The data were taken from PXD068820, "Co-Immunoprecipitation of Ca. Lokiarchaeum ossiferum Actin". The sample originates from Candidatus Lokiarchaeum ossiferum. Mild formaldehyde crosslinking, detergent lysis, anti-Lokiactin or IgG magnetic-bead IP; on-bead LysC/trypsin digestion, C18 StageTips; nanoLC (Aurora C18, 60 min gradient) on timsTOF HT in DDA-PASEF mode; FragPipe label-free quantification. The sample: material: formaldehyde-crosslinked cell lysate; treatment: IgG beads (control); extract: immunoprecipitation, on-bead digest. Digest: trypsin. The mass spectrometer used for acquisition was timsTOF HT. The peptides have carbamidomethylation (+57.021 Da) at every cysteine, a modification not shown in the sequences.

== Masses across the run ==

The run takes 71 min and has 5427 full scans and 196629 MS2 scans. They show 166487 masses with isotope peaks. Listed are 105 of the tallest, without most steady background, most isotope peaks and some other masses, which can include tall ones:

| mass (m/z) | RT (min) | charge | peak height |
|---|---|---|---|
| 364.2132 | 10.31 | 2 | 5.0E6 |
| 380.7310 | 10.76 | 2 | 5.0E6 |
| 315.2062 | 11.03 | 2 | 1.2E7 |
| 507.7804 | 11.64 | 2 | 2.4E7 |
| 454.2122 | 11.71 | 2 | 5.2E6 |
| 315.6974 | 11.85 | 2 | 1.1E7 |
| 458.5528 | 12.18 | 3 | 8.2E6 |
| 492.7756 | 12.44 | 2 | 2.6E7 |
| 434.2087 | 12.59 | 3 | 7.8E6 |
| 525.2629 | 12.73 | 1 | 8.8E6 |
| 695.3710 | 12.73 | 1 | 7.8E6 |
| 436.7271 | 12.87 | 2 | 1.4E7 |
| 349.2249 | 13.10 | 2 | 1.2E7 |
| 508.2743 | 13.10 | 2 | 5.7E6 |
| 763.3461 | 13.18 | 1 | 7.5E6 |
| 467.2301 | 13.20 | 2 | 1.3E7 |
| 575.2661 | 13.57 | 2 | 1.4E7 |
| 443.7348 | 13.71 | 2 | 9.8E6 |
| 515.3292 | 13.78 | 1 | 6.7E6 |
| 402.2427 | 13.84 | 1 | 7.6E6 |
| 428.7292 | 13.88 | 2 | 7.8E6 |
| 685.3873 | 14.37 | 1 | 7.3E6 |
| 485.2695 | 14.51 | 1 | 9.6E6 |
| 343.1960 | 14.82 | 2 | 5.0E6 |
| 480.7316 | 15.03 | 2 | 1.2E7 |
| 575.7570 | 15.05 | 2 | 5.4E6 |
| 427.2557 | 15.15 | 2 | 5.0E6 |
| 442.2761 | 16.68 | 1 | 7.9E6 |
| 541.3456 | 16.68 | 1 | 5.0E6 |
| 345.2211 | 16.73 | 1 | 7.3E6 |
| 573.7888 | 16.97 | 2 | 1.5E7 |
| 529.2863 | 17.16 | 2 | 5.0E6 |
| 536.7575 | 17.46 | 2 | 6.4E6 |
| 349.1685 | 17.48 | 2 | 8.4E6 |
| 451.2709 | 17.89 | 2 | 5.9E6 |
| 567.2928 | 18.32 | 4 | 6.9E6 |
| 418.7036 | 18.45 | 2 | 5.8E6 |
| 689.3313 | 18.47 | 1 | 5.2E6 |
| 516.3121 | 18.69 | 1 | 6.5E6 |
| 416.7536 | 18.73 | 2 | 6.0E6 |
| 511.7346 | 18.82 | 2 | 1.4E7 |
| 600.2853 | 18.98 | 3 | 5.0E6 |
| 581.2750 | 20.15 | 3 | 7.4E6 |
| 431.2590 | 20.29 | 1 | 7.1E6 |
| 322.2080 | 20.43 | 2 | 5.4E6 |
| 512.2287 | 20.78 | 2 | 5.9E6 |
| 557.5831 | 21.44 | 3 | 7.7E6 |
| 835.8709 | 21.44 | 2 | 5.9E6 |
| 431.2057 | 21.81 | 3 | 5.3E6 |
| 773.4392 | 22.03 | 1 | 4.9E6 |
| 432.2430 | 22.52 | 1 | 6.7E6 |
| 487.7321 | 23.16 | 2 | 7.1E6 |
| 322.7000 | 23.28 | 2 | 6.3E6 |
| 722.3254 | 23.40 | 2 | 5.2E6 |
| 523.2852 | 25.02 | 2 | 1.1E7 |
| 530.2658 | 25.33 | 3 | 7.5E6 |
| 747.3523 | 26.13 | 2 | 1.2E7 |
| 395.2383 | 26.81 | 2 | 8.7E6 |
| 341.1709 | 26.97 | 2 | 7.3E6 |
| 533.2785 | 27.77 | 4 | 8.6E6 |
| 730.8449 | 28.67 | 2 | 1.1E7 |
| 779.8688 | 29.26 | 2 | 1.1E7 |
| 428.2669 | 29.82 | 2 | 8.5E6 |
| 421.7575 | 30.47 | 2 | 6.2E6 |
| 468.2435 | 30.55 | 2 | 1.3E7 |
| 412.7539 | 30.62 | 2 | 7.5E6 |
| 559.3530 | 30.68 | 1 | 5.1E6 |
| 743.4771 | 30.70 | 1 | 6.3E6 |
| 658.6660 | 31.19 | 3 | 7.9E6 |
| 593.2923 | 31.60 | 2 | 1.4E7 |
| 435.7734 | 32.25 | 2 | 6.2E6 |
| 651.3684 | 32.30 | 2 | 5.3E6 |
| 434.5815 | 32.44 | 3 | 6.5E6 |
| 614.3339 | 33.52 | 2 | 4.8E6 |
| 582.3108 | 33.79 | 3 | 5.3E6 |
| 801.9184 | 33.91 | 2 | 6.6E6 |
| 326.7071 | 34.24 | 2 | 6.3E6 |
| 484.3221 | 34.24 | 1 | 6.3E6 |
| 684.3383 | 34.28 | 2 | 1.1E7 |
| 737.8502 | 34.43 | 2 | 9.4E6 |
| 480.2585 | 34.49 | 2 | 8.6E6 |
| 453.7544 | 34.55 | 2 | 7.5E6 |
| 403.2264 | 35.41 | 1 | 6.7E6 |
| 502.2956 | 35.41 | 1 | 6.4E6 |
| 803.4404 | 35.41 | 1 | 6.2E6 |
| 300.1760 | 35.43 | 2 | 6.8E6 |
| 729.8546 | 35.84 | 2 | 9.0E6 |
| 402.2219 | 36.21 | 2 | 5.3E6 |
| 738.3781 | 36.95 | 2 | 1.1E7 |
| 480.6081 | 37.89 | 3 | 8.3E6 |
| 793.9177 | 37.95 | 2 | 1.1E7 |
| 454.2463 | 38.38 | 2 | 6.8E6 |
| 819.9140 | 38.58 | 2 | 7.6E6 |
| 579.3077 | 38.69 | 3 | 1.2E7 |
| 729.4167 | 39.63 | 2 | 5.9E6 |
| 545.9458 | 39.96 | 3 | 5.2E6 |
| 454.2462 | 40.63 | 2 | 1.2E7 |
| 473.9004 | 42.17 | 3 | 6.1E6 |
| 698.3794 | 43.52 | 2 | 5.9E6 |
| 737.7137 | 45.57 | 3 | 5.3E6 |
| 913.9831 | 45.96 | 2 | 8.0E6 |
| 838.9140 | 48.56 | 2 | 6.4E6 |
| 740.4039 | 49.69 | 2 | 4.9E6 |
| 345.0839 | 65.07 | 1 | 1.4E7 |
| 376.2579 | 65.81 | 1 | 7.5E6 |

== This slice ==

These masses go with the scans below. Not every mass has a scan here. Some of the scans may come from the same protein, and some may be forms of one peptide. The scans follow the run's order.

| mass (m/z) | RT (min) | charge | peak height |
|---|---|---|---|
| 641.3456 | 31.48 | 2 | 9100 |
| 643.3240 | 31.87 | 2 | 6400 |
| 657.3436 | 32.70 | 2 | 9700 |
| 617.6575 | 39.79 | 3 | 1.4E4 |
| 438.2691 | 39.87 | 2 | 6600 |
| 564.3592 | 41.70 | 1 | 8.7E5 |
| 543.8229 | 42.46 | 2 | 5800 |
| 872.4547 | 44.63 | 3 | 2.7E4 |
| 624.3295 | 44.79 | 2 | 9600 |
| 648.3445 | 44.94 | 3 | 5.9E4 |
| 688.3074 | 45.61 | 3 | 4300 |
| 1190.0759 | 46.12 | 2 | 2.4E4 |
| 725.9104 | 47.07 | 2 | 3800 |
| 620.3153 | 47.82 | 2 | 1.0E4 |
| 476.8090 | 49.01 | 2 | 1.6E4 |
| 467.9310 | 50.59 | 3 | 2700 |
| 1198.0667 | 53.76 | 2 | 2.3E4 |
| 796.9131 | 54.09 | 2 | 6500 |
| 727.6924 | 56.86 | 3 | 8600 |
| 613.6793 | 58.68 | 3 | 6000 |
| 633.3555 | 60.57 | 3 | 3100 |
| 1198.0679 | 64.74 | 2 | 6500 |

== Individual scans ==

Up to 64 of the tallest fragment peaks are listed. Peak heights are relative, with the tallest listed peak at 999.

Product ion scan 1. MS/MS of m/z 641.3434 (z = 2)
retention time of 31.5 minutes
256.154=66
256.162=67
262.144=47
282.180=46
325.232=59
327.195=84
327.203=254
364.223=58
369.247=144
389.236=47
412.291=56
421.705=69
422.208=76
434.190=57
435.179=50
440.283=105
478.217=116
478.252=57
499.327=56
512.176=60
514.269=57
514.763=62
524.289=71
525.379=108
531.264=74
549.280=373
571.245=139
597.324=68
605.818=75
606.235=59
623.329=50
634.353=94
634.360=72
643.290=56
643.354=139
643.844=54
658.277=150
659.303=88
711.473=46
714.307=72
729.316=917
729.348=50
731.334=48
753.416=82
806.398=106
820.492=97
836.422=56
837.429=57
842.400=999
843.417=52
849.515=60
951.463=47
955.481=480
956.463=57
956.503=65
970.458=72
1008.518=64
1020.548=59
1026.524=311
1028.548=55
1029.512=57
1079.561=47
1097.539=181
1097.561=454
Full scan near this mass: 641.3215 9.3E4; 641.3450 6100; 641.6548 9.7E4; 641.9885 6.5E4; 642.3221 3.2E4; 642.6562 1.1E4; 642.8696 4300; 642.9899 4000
Peak assignments:
b3: 256.162
y2: 262.144
b4: 327.203
internal IAAL: 369.247
a5: 412.291
y8(2+): 421.705
y4: 434.190
b5: 440.283
y9(2+): 478.252
y11(2+): 549.280
y5: 571.245
y12-NH3(2+): 597.324
y12(2+): 605.818
y6: 658.277
y7: 729.316
y8: 842.400
y9: 955.481
y10-H2O: 1008.518
b11: 1020.548
y10: 1026.524
y11-H2O: 1079.561
y11: 1097.561
Possible peptides:
  AIAALIASHGDDK (confidence 99%)
From: Proline--tRNA ligase (proS, A0ABY6HV82)

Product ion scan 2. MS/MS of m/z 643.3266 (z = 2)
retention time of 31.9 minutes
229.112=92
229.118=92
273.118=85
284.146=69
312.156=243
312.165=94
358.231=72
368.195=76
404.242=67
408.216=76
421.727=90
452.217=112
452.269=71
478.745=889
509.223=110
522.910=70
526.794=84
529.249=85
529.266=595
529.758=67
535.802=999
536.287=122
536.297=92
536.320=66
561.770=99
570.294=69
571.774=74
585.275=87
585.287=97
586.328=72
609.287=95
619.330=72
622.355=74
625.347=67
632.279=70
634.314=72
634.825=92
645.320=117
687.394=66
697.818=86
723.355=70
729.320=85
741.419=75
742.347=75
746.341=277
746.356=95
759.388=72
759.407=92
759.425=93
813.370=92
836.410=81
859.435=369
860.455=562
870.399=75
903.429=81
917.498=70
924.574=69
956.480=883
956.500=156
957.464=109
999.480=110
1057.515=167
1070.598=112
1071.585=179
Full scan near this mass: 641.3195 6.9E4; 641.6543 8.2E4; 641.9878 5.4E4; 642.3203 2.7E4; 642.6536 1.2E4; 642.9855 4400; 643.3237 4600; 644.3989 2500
Peak assignments:
b2: 229.118
y2-NH3: 273.118
b3-H2O: 312.156
y8(2+): 478.745
y9(2+): 529.266
y10-NH3(2+): 570.294
precursor-H2O(2+): 634.314
y6-NH3: 729.320
y6: 746.341
y7: 859.435
y8: 956.480
y9: 1057.515
Possible peptides:
  EVTPLNNDLDR (confidence 90%)
From: Uncharacterized protein (NEF87_004387, A0ABY6HZ00)

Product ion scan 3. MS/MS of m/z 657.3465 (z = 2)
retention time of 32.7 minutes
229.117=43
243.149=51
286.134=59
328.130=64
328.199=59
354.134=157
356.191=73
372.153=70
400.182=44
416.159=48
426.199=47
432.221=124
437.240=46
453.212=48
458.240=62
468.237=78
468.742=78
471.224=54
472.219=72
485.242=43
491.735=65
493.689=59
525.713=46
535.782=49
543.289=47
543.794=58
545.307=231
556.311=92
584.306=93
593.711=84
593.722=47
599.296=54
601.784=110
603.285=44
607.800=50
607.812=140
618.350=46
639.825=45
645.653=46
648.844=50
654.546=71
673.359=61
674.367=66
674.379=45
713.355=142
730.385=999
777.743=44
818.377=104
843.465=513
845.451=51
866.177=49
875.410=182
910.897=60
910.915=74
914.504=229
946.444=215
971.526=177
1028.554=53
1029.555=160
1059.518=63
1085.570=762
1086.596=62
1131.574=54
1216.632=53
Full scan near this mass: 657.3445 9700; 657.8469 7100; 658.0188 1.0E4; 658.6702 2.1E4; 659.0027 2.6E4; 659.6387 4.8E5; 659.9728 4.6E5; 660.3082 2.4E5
Peak assignments:
b2: 229.117
b5: 400.182
y4: 432.221
b6-H2O: 453.212
b6: 471.224
y12(2+): 543.289
y12(2+)+i: 543.794
y5: 545.307
a7: 556.311
b7: 584.306
y13-NH3(2+): 599.296
y13(2+): 607.812
y6: 673.359
y7-NH3: 713.355
y7: 730.385
y8: 843.465
y9: 914.504
y10: 971.526
y11: 1028.554
y12: 1085.570
Possible peptides:
  VEGGGALGQIDAAR (confidence 99%)
From: 30S ribosomal protein S9 (NEF87_004045, A0ABY6HW72)

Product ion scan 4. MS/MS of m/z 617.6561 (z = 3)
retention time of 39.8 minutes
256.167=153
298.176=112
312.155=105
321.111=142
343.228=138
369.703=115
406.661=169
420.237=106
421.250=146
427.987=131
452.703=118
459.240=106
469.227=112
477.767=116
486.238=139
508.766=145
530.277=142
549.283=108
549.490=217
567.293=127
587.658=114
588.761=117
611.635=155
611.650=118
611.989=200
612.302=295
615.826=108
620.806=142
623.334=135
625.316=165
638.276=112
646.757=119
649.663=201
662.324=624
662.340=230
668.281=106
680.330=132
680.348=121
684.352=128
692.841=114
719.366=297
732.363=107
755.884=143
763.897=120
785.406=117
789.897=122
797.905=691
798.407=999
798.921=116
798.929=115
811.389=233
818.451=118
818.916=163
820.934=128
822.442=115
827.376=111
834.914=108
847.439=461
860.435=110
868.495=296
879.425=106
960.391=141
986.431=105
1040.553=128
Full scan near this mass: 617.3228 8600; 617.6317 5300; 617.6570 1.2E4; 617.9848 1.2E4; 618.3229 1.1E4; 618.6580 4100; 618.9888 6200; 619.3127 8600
Peak assignments:
precursor-H2O(3+): 611.650
precursor-NH3(3+): 611.989
y6: 680.348
y7: 811.389
y16-H2O(2+): 860.435
b8: 868.495
b10: 1040.553
Possible peptides:
  LALRPTSETAMYPMAAK (confidence 60%)
  something else (confidence 40%)
From: Proline--tRNA ligase (proS, A0ABY6HV82), if the peptide is right

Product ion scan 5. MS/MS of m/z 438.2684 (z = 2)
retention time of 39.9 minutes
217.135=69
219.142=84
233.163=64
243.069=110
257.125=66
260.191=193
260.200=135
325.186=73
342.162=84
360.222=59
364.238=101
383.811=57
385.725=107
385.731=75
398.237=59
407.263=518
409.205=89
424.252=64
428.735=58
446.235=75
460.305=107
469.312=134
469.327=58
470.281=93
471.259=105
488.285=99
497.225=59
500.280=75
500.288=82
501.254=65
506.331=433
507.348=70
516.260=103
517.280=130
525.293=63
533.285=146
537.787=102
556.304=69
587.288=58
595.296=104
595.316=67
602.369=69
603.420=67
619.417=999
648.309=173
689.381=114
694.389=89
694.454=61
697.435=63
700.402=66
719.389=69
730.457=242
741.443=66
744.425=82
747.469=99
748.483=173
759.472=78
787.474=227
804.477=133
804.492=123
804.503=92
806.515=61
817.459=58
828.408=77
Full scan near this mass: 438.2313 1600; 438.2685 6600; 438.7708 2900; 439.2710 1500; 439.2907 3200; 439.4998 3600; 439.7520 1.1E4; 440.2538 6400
Peak assignments:
b3: 257.125
y2: 260.200
internal GQIV: 398.237
y3: 407.263
internal QIVF: 488.285
y4: 506.331
y5: 619.417
y6-NH3: 730.457
y6: 747.469
y7-NH3: 787.474
y7: 804.503
Possible peptides:
  AGQIVFLK (confidence 99%)
From: Uncharacterized protein (NEF87_004387, A0ABY6HZ00)

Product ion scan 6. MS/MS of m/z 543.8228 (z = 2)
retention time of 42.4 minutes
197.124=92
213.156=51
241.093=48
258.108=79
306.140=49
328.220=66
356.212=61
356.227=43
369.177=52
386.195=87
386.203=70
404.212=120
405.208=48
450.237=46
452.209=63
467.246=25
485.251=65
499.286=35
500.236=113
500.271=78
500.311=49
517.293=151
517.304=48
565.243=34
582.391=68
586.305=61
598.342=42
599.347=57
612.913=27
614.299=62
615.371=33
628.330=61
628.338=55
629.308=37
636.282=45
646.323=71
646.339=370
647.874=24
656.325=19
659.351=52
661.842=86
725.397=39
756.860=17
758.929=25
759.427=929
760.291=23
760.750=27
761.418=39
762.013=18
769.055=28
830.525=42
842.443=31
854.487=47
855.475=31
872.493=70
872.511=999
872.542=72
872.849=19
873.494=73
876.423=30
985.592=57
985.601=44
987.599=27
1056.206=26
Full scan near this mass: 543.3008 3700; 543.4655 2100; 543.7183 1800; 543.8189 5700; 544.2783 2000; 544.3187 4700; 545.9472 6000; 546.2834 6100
Peak assignments:
internal EQ: 258.108
b3: 328.220
y3-H2O: 386.203
y3: 404.212
y4-H2O: 499.286
internal EIEQ: 500.236
y4-NH3: 500.271
y4: 517.293
y5-H2O: 628.330
y5-NH3: 629.308
y5: 646.339
y6: 759.427
y7-H2O: 854.487
y7-NH3: 855.475
y7: 872.511
y8: 985.592
Possible peptides:
  TLIIEIEQK (confidence 99%)
From: Uncharacterized protein (NEF87_004387, A0ABY6HZ00)

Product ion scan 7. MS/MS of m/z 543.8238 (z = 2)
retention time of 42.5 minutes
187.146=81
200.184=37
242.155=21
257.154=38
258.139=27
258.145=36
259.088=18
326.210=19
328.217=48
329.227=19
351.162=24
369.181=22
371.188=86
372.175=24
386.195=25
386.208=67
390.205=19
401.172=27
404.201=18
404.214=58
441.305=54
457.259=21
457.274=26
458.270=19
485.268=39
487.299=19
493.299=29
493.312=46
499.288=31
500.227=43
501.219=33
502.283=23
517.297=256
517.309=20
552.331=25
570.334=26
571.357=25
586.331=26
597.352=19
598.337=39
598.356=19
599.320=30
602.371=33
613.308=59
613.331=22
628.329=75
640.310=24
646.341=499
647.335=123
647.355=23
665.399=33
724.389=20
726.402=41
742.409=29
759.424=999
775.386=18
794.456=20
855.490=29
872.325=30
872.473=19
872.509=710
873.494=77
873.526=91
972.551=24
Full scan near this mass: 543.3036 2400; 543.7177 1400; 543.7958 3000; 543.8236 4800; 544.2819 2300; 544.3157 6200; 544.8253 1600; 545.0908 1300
The same precursor as scan 6 and at about the same time. Shared peaks include that scan's y3, y4, y5, y6 and y7.
Peak assignments:
a2: 187.146
y2-NH3: 258.145
internal EIE: 372.175
y3: 404.214
b4: 441.305
y8(2+): 493.299
y4-H2O: 499.288
y4: 517.297
y5-H2O: 628.329
y5: 646.341
y6: 759.424
y7-NH3: 855.490
y7: 872.509
Possible peptides:
  TLIIEIEQK (confidence 99%)
From: Uncharacterized protein (NEF87_004387, A0ABY6HZ00)

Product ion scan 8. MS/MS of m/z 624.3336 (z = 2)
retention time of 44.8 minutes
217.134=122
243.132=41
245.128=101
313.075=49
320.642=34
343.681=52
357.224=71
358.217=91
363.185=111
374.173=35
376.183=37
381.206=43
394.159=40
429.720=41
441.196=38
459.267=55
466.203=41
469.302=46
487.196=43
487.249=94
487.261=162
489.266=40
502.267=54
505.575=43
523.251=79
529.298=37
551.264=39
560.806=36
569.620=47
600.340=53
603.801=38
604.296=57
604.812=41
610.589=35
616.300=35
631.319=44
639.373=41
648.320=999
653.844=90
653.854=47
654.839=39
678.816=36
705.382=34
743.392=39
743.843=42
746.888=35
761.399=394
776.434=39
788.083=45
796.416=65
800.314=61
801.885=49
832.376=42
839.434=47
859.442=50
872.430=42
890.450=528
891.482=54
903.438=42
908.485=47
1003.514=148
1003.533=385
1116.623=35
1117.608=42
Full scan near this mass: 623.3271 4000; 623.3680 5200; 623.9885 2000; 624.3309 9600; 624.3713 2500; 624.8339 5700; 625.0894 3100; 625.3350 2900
Peak assignments:
a2: 217.134
internal IE: 243.132
b2: 245.128
b3: 358.217
y3: 363.185
y7(2+): 381.206
internal LIEI: 469.302
b4: 487.261
y9(2+): 502.267
y5: 551.264
b5: 600.340
y6: 648.320
y7-H2O: 743.392
y7: 761.399
y8-H2O: 872.430
y8: 890.450
y9: 1003.533
y10: 1116.623
Possible peptides:
  MLIEIPSTTDK (confidence 99%)
From: Uncharacterized protein (NEF87_004387, A0ABY6HZ00)

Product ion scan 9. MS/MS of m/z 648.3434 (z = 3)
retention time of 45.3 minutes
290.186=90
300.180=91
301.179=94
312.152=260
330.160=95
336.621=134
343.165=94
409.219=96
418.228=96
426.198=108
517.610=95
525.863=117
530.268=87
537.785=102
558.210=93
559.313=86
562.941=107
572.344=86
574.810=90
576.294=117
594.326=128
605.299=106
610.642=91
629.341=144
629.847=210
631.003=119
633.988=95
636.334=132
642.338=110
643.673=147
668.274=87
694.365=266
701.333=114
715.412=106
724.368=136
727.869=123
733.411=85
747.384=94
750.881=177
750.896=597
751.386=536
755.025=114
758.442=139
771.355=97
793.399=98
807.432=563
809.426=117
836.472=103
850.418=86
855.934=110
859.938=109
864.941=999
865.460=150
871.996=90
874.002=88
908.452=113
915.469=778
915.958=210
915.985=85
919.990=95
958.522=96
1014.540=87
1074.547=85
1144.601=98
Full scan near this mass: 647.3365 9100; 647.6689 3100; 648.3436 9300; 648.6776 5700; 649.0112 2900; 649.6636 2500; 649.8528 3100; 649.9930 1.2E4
Peak assignments:
b3-H2O: 312.152
b3: 330.160
y16(3+): 610.642
y11(2+): 629.341
y11(2+)+i: 629.847
precursor-H2O(3+): 642.338
b13(2+): 727.869
y13(2+): 750.881
y6: 758.442
y14(2+): 807.432
y15-H2O(2+): 855.934
y15(2+): 864.941
y16(2+): 915.469
y8: 958.522
y10: 1144.601
Possible peptides:
  LTDLNELADAERLNVEK (confidence 99%)
From: Uncharacterized protein (NEF87_004387, A0ABY6HZ00)

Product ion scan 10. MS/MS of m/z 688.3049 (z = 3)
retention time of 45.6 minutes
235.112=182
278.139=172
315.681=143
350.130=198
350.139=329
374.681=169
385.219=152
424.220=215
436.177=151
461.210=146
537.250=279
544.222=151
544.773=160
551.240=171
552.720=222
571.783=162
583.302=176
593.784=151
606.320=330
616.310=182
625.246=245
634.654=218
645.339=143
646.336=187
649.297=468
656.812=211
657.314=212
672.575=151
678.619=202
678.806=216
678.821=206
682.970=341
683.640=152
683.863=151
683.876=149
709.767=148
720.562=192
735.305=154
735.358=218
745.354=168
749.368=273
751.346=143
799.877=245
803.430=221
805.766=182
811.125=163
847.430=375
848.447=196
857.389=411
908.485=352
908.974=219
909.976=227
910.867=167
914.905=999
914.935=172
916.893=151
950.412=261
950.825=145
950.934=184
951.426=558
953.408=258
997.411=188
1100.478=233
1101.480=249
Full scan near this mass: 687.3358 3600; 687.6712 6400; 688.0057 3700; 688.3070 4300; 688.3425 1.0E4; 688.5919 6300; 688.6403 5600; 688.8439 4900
Peak assignments:
b2: 235.112
b3: 350.130
y3-H2O: 385.219
y9-NH3(2+): 537.250
b9(2+): 552.720
y11(2+): 678.821
b12(2+): 709.767
y12(2+): 735.358
y13(2+): 799.877
y14(2+): 857.389
y15(2+): 914.905
y16(2+): 950.412
Possible peptides:
  YADDELEHMENALEQQK (confidence 99%)
From: Uncharacterized protein (NEF87_000840, A0ABY6HME3)

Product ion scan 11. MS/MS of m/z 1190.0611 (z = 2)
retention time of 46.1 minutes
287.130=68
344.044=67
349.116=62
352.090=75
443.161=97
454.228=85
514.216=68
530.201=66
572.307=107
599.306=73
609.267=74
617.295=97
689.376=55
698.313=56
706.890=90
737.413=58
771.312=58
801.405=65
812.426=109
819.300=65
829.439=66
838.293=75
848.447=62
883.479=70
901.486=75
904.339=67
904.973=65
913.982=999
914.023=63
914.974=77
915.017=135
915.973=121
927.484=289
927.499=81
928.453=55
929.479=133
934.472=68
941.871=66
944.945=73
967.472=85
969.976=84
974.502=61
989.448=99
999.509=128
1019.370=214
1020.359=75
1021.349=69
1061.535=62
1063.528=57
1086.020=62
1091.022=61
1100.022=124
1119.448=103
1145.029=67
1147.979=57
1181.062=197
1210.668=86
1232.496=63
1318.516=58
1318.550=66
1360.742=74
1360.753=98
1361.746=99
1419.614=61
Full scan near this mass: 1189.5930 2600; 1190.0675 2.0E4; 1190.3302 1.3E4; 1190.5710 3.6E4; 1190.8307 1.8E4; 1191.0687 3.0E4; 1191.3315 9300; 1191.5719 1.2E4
Peak assignments: none
Possible peptides: no confident match

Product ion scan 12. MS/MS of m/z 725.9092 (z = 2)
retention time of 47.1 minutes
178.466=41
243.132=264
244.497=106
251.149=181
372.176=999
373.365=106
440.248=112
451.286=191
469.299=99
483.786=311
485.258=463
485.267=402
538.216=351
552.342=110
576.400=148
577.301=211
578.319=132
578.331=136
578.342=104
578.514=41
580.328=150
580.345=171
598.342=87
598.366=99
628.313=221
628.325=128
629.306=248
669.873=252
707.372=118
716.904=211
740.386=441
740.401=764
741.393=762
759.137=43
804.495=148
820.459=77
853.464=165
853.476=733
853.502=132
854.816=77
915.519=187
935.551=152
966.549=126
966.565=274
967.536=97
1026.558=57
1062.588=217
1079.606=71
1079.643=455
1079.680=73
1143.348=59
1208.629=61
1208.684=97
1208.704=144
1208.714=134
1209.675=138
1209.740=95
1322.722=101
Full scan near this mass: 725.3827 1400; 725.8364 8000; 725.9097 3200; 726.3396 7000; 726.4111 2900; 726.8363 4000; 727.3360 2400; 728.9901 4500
Peak assignments:
b2: 243.132
b3: 372.176
internal ELLI: 469.299
y8(2+): 483.786
b4: 485.258
b5-H2O: 580.328
b5: 598.342
precursor-H2O(2+): 716.904
y6: 740.386
y7: 853.476
y8: 966.565
y9: 1079.643
y10: 1208.684
Possible peptides:
  IEELLIIVHDEK (confidence 90%)
From: 30S ribosomal protein S9 (NEF87_004045, A0ABY6HW72)

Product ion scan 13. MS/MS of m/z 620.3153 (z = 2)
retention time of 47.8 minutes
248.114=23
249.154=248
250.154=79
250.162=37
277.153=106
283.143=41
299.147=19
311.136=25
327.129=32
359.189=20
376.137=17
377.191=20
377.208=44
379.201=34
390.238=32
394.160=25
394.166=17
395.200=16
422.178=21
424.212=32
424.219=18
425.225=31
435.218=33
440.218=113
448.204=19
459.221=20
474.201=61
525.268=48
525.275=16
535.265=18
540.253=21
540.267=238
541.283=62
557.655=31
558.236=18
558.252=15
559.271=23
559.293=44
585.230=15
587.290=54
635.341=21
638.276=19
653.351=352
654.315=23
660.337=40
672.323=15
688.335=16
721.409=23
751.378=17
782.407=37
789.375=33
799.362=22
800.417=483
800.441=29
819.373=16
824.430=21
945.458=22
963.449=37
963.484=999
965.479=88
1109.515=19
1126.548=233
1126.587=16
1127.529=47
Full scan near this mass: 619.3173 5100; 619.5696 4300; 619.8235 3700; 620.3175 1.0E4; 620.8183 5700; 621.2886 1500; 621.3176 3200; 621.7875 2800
Peak assignments:
b2: 277.153
y3-H2O: 359.189
y3: 377.208
internal YTE: 394.160
b3: 440.218
internal YYF: 474.201
internal FLYT: 525.275
y4: 540.267
a4: 559.293
b4: 587.290
y5-H2O: 635.341
y5: 653.351
y6-H2O: 782.407
y6: 800.417
y7: 963.484
y8-NH3: 1109.515
y8: 1126.548
Possible peptides:
  IYYFLYTEK (confidence 99%)
From: Uncharacterized protein (NEF87_004387, A0ABY6HZ00)

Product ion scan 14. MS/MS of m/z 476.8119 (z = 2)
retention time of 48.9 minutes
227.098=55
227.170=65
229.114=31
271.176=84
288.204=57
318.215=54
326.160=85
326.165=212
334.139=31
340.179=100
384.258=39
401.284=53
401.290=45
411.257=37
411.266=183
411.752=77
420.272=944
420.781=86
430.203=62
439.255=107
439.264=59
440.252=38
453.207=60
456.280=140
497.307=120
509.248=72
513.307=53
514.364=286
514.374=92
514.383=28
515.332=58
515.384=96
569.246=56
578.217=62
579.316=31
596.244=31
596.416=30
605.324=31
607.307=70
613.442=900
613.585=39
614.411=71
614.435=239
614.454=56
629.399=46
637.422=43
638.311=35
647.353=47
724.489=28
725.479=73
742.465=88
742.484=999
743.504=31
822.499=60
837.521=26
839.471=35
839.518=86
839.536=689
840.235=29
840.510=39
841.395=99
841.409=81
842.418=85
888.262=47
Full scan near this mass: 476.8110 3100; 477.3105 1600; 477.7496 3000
Peak assignments:
y2-NH3: 271.176
y2: 288.204
y3-NH3: 384.258
y3: 401.284
y7-H2O(2+): 411.266
y7(2+): 420.272
b4: 439.255
y4: 514.374
y5-NH3: 596.416
y5: 613.442
y6: 742.484
y7: 839.536
Possible peptides:
  IPEVILLR (confidence 99%)
From: Uncharacterized protein (NEF87_004387, A0ABY6HZ00)

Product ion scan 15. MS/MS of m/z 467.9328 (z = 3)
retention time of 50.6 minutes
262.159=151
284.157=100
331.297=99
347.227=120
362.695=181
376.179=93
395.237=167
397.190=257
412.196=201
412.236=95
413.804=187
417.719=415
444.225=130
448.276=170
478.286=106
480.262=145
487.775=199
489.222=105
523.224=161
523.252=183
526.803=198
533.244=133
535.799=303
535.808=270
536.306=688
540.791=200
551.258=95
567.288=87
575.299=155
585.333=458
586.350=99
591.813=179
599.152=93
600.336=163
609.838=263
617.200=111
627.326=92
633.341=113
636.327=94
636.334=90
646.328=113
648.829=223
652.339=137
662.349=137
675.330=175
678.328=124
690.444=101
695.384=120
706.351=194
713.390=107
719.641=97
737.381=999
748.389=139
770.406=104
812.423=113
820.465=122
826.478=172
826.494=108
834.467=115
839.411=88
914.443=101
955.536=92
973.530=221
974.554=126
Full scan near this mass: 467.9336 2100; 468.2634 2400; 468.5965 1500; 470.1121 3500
Peak assignments:
y3: 347.227
y4: 448.276
y9-H2O(2+): 526.803
y9(2+): 535.799
y5: 585.333
y10-H2O(2+): 600.336
y6-H2O: 695.384
y6: 713.390
y7: 826.478
y8-H2O: 955.536
y8: 973.530
Possible peptides:
  AIFPFLQHTSIK (confidence 98%)
From: Uncharacterized protein (NEF87_004387, A0ABY6HZ00)

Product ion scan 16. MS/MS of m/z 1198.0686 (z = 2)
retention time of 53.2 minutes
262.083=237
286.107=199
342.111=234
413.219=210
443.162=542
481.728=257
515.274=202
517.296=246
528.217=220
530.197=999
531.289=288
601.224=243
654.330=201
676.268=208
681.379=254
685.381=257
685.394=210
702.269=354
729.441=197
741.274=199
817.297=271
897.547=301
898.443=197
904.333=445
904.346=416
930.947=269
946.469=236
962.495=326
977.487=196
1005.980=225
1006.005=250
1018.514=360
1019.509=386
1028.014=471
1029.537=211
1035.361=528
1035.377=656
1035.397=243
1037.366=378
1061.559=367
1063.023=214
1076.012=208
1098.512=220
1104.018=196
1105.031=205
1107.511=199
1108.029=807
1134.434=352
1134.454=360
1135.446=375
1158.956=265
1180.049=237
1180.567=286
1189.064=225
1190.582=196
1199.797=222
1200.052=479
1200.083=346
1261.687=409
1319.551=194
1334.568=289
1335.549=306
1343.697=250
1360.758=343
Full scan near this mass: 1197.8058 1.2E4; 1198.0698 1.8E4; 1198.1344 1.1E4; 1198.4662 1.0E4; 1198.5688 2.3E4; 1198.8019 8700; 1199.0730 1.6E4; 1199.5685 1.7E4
Peak assignments: none
Possible peptides: unassigned

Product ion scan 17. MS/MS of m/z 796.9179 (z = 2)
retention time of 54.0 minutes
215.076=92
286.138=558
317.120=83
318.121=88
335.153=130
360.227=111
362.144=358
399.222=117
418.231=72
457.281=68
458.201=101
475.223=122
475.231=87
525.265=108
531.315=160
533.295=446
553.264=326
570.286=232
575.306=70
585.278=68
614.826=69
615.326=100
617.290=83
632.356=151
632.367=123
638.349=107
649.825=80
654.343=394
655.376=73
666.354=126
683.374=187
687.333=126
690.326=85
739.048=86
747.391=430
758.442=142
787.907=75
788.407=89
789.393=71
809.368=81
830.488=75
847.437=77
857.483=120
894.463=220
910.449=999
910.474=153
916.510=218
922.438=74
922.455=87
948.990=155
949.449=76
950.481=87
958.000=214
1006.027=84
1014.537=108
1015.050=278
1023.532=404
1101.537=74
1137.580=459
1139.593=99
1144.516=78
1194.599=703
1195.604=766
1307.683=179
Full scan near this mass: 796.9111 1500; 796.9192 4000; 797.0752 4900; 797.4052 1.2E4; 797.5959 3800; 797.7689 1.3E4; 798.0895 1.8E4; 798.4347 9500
Peak assignments:
b3: 286.138
b4: 399.222
y5: 533.295
b6-NH3: 553.264
b6: 570.286
y6-NH3: 615.326
y6: 632.356
y12(2+): 654.343
a7: 655.376
b7-NH3: 666.354
b7: 683.374
y7: 747.391
precursor-H2O(2+): 787.907
precursor-NH3(2+): 788.407
y8: 910.449
y9: 1023.532
y10: 1137.580
y11: 1194.599
y11+i: 1195.604
y12: 1307.683
Possible peptides:
  DGLLGNIYDVGTEVK (confidence 99%)
From: Uncharacterized protein (NEF87_000840, A0ABY6HME3)

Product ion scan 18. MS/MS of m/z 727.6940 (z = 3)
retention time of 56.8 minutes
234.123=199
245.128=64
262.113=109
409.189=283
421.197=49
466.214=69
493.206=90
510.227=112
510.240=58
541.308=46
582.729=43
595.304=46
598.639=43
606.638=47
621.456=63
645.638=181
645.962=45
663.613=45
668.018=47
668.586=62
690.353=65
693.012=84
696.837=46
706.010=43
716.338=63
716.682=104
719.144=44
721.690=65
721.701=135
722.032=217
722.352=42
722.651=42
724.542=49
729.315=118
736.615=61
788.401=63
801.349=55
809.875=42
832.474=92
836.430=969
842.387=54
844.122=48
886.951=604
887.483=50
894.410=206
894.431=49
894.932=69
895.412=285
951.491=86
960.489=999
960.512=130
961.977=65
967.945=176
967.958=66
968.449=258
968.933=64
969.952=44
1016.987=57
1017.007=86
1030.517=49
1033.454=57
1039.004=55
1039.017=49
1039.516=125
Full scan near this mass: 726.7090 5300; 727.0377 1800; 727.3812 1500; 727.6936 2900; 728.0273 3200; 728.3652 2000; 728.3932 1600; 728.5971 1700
Peak assignments:
a2: 234.123
b3: 409.189
b4-NH3: 493.206
b4: 510.240
y9(2+): 541.308
precursor-H2O(3+): 721.690
precursor-NH3(3+): 722.032
y14(2+): 836.430
y15(2+): 886.951
y16-H2O(2+): 951.491
y16(2+): 960.489
Possible peptides:
  NFFTPYQSDHIWLTNLGK (confidence 60%)
  something else (confidence 40%)
From: Uncharacterized protein (NEF87_004387, A0ABY6HZ00), if the peptide is right

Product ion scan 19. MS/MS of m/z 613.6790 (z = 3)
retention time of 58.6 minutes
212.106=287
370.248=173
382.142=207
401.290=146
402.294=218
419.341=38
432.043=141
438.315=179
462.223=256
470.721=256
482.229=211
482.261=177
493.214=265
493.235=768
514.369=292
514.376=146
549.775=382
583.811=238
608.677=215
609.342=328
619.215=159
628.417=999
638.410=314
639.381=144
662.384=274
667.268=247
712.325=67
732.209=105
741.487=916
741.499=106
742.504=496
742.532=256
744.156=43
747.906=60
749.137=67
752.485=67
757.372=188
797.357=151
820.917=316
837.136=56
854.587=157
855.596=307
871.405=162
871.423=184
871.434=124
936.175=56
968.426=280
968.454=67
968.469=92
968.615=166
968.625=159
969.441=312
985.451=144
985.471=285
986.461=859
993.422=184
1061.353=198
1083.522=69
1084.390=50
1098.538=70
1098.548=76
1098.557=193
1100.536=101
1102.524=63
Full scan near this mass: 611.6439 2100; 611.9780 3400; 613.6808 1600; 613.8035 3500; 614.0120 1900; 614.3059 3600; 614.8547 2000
Peak assignments:
b3: 370.248
y3: 401.290
b4-NH3: 482.261
b8(2+): 493.235
y4: 514.369
b9(2+): 549.775
y5: 628.417
y6: 741.499
b6: 757.372
y7: 854.587
b7: 871.423
b8-NH3: 968.426
y8: 968.625
b8: 985.451
b9: 1098.538
Possible peptides:
  KIQEEENNILNIILR (confidence 99%)
From: Uncharacterized protein (NEF87_004387, A0ABY6HZ00)

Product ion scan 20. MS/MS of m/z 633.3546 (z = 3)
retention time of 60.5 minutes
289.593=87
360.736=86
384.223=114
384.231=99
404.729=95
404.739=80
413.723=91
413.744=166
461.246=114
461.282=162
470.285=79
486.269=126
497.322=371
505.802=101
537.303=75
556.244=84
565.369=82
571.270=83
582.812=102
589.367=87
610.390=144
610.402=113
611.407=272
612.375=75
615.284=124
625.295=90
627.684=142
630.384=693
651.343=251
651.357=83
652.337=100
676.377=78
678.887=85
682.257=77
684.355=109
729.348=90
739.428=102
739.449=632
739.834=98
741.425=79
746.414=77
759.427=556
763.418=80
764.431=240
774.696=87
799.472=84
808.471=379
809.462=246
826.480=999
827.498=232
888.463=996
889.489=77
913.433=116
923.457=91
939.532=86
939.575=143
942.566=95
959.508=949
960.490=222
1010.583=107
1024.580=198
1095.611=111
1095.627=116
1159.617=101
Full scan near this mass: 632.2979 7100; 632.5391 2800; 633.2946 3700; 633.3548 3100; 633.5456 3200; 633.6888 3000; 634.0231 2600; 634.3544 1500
Peak assignments:
b3: 384.231
b7-H2O(2+): 404.739
b7(2+): 413.744
b8-H2O(2+): 461.282
b8(2+): 470.285
b4: 497.322
b9(2+): 505.802
b5: 610.402
y5-H2O: 612.375
precursor-NH3(3+): 627.684
y5: 630.384
b6: 739.449
y6-H2O: 741.425
b13-H2O(2+): 746.414
y6: 759.427
b7-H2O: 808.471
b7-NH3: 809.462
b7: 826.480
y7: 888.463
b8: 939.575
y8: 959.508
b9: 1010.583
y10: 1159.617
Possible peptides:
  RNILIESLAEELQIEK (confidence 99%)
From: Uncharacterized protein (NEF87_004387, A0ABY6HZ00)

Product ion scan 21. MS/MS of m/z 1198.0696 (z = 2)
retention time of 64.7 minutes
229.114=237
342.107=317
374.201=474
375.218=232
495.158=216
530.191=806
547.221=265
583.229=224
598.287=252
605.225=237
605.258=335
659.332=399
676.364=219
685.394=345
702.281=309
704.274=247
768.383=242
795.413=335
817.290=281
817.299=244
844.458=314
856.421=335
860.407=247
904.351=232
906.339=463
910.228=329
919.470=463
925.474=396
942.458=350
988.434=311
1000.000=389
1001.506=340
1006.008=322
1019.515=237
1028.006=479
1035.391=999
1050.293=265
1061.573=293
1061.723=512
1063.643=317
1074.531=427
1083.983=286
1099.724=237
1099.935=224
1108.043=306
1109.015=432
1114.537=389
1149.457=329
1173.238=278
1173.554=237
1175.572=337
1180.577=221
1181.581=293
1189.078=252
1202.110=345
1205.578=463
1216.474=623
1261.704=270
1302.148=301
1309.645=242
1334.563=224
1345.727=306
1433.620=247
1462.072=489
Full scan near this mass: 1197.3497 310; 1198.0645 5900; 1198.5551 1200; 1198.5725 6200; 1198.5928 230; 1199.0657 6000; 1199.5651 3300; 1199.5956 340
Peak assignments: none
Possible peptides: none found

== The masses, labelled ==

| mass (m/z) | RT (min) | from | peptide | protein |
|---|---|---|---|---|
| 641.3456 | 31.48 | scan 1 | AIAALIASHGDDK | proS |
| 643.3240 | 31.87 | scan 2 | EVTPLNNDLDR | Uncharacterized protein (A0ABY6HZ00) |
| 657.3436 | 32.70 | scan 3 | VEGGGALGQIDAAR | 30S ribosomal protein S9 (A0ABY6HW72) |
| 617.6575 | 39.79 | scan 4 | LALRPTSETAMYPMAAK (uncertain) | proS, if the peptide is right |
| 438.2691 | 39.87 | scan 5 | AGQIVFLK | Uncharacterized protein (A0ABY6HZ00) |
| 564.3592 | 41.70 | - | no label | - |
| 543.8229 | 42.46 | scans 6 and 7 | TLIIEIEQK | Uncharacterized protein (A0ABY6HZ00) |
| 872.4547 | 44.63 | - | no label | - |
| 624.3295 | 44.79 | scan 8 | MLIEIPSTTDK | Uncharacterized protein (A0ABY6HZ00) |
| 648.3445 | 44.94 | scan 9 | LTDLNELADAERLNVEK | Uncharacterized protein (A0ABY6HZ00) |
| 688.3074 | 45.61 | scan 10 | YADDELEHMENALEQQK | Uncharacterized protein (A0ABY6HME3) |
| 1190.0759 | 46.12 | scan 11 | no label | - |
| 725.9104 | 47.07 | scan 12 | IEELLIIVHDEK | 30S ribosomal protein S9 (A0ABY6HW72) |
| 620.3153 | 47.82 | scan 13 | IYYFLYTEK | Uncharacterized protein (A0ABY6HZ00) |
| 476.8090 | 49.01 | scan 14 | IPEVILLR | Uncharacterized protein (A0ABY6HZ00) |
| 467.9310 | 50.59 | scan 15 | AIFPFLQHTSIK | Uncharacterized protein (A0ABY6HZ00) |
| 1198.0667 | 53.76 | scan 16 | no label | - |
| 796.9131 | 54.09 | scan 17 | DGLLGNIYDVGTEVK | Uncharacterized protein (A0ABY6HME3) |
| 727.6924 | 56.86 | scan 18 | NFFTPYQSDHIWLTNLGK (uncertain) | Uncharacterized protein (A0ABY6HZ00), if the peptide is right |
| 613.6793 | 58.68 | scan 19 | KIQEEENNILNIILR | Uncharacterized protein (A0ABY6HZ00) |
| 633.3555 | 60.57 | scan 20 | RNILIESLAEELQIEK | Uncharacterized protein (A0ABY6HZ00) |
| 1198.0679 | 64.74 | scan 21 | no label | - |

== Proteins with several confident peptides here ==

- Scans 2, 5, 6, 7, 8, 9, 13, 14, 15, 19 and 20: 10 peptides of Uncharacterized protein (NEF87_004387, A0ABY6HZ00). These scans cover residues 1-11, 75-86, 246-262, 276-284, 494-501, 543-558, 622-636, 765-775 and 875-891 of its 918 residues. Scan 18 may belong here too.
- Scans 3 and 12: 2 peptides of 30S ribosomal protein S9 (NEF87_004045, A0ABY6HW72). These scans cover residues 45-56 and 66-79 of its 133 residues.
- Scans 10 and 17: 2 peptides of Uncharacterized protein (NEF87_000840, A0ABY6HME3). These scans cover residues 113-127 and 165-181 of its 462 residues.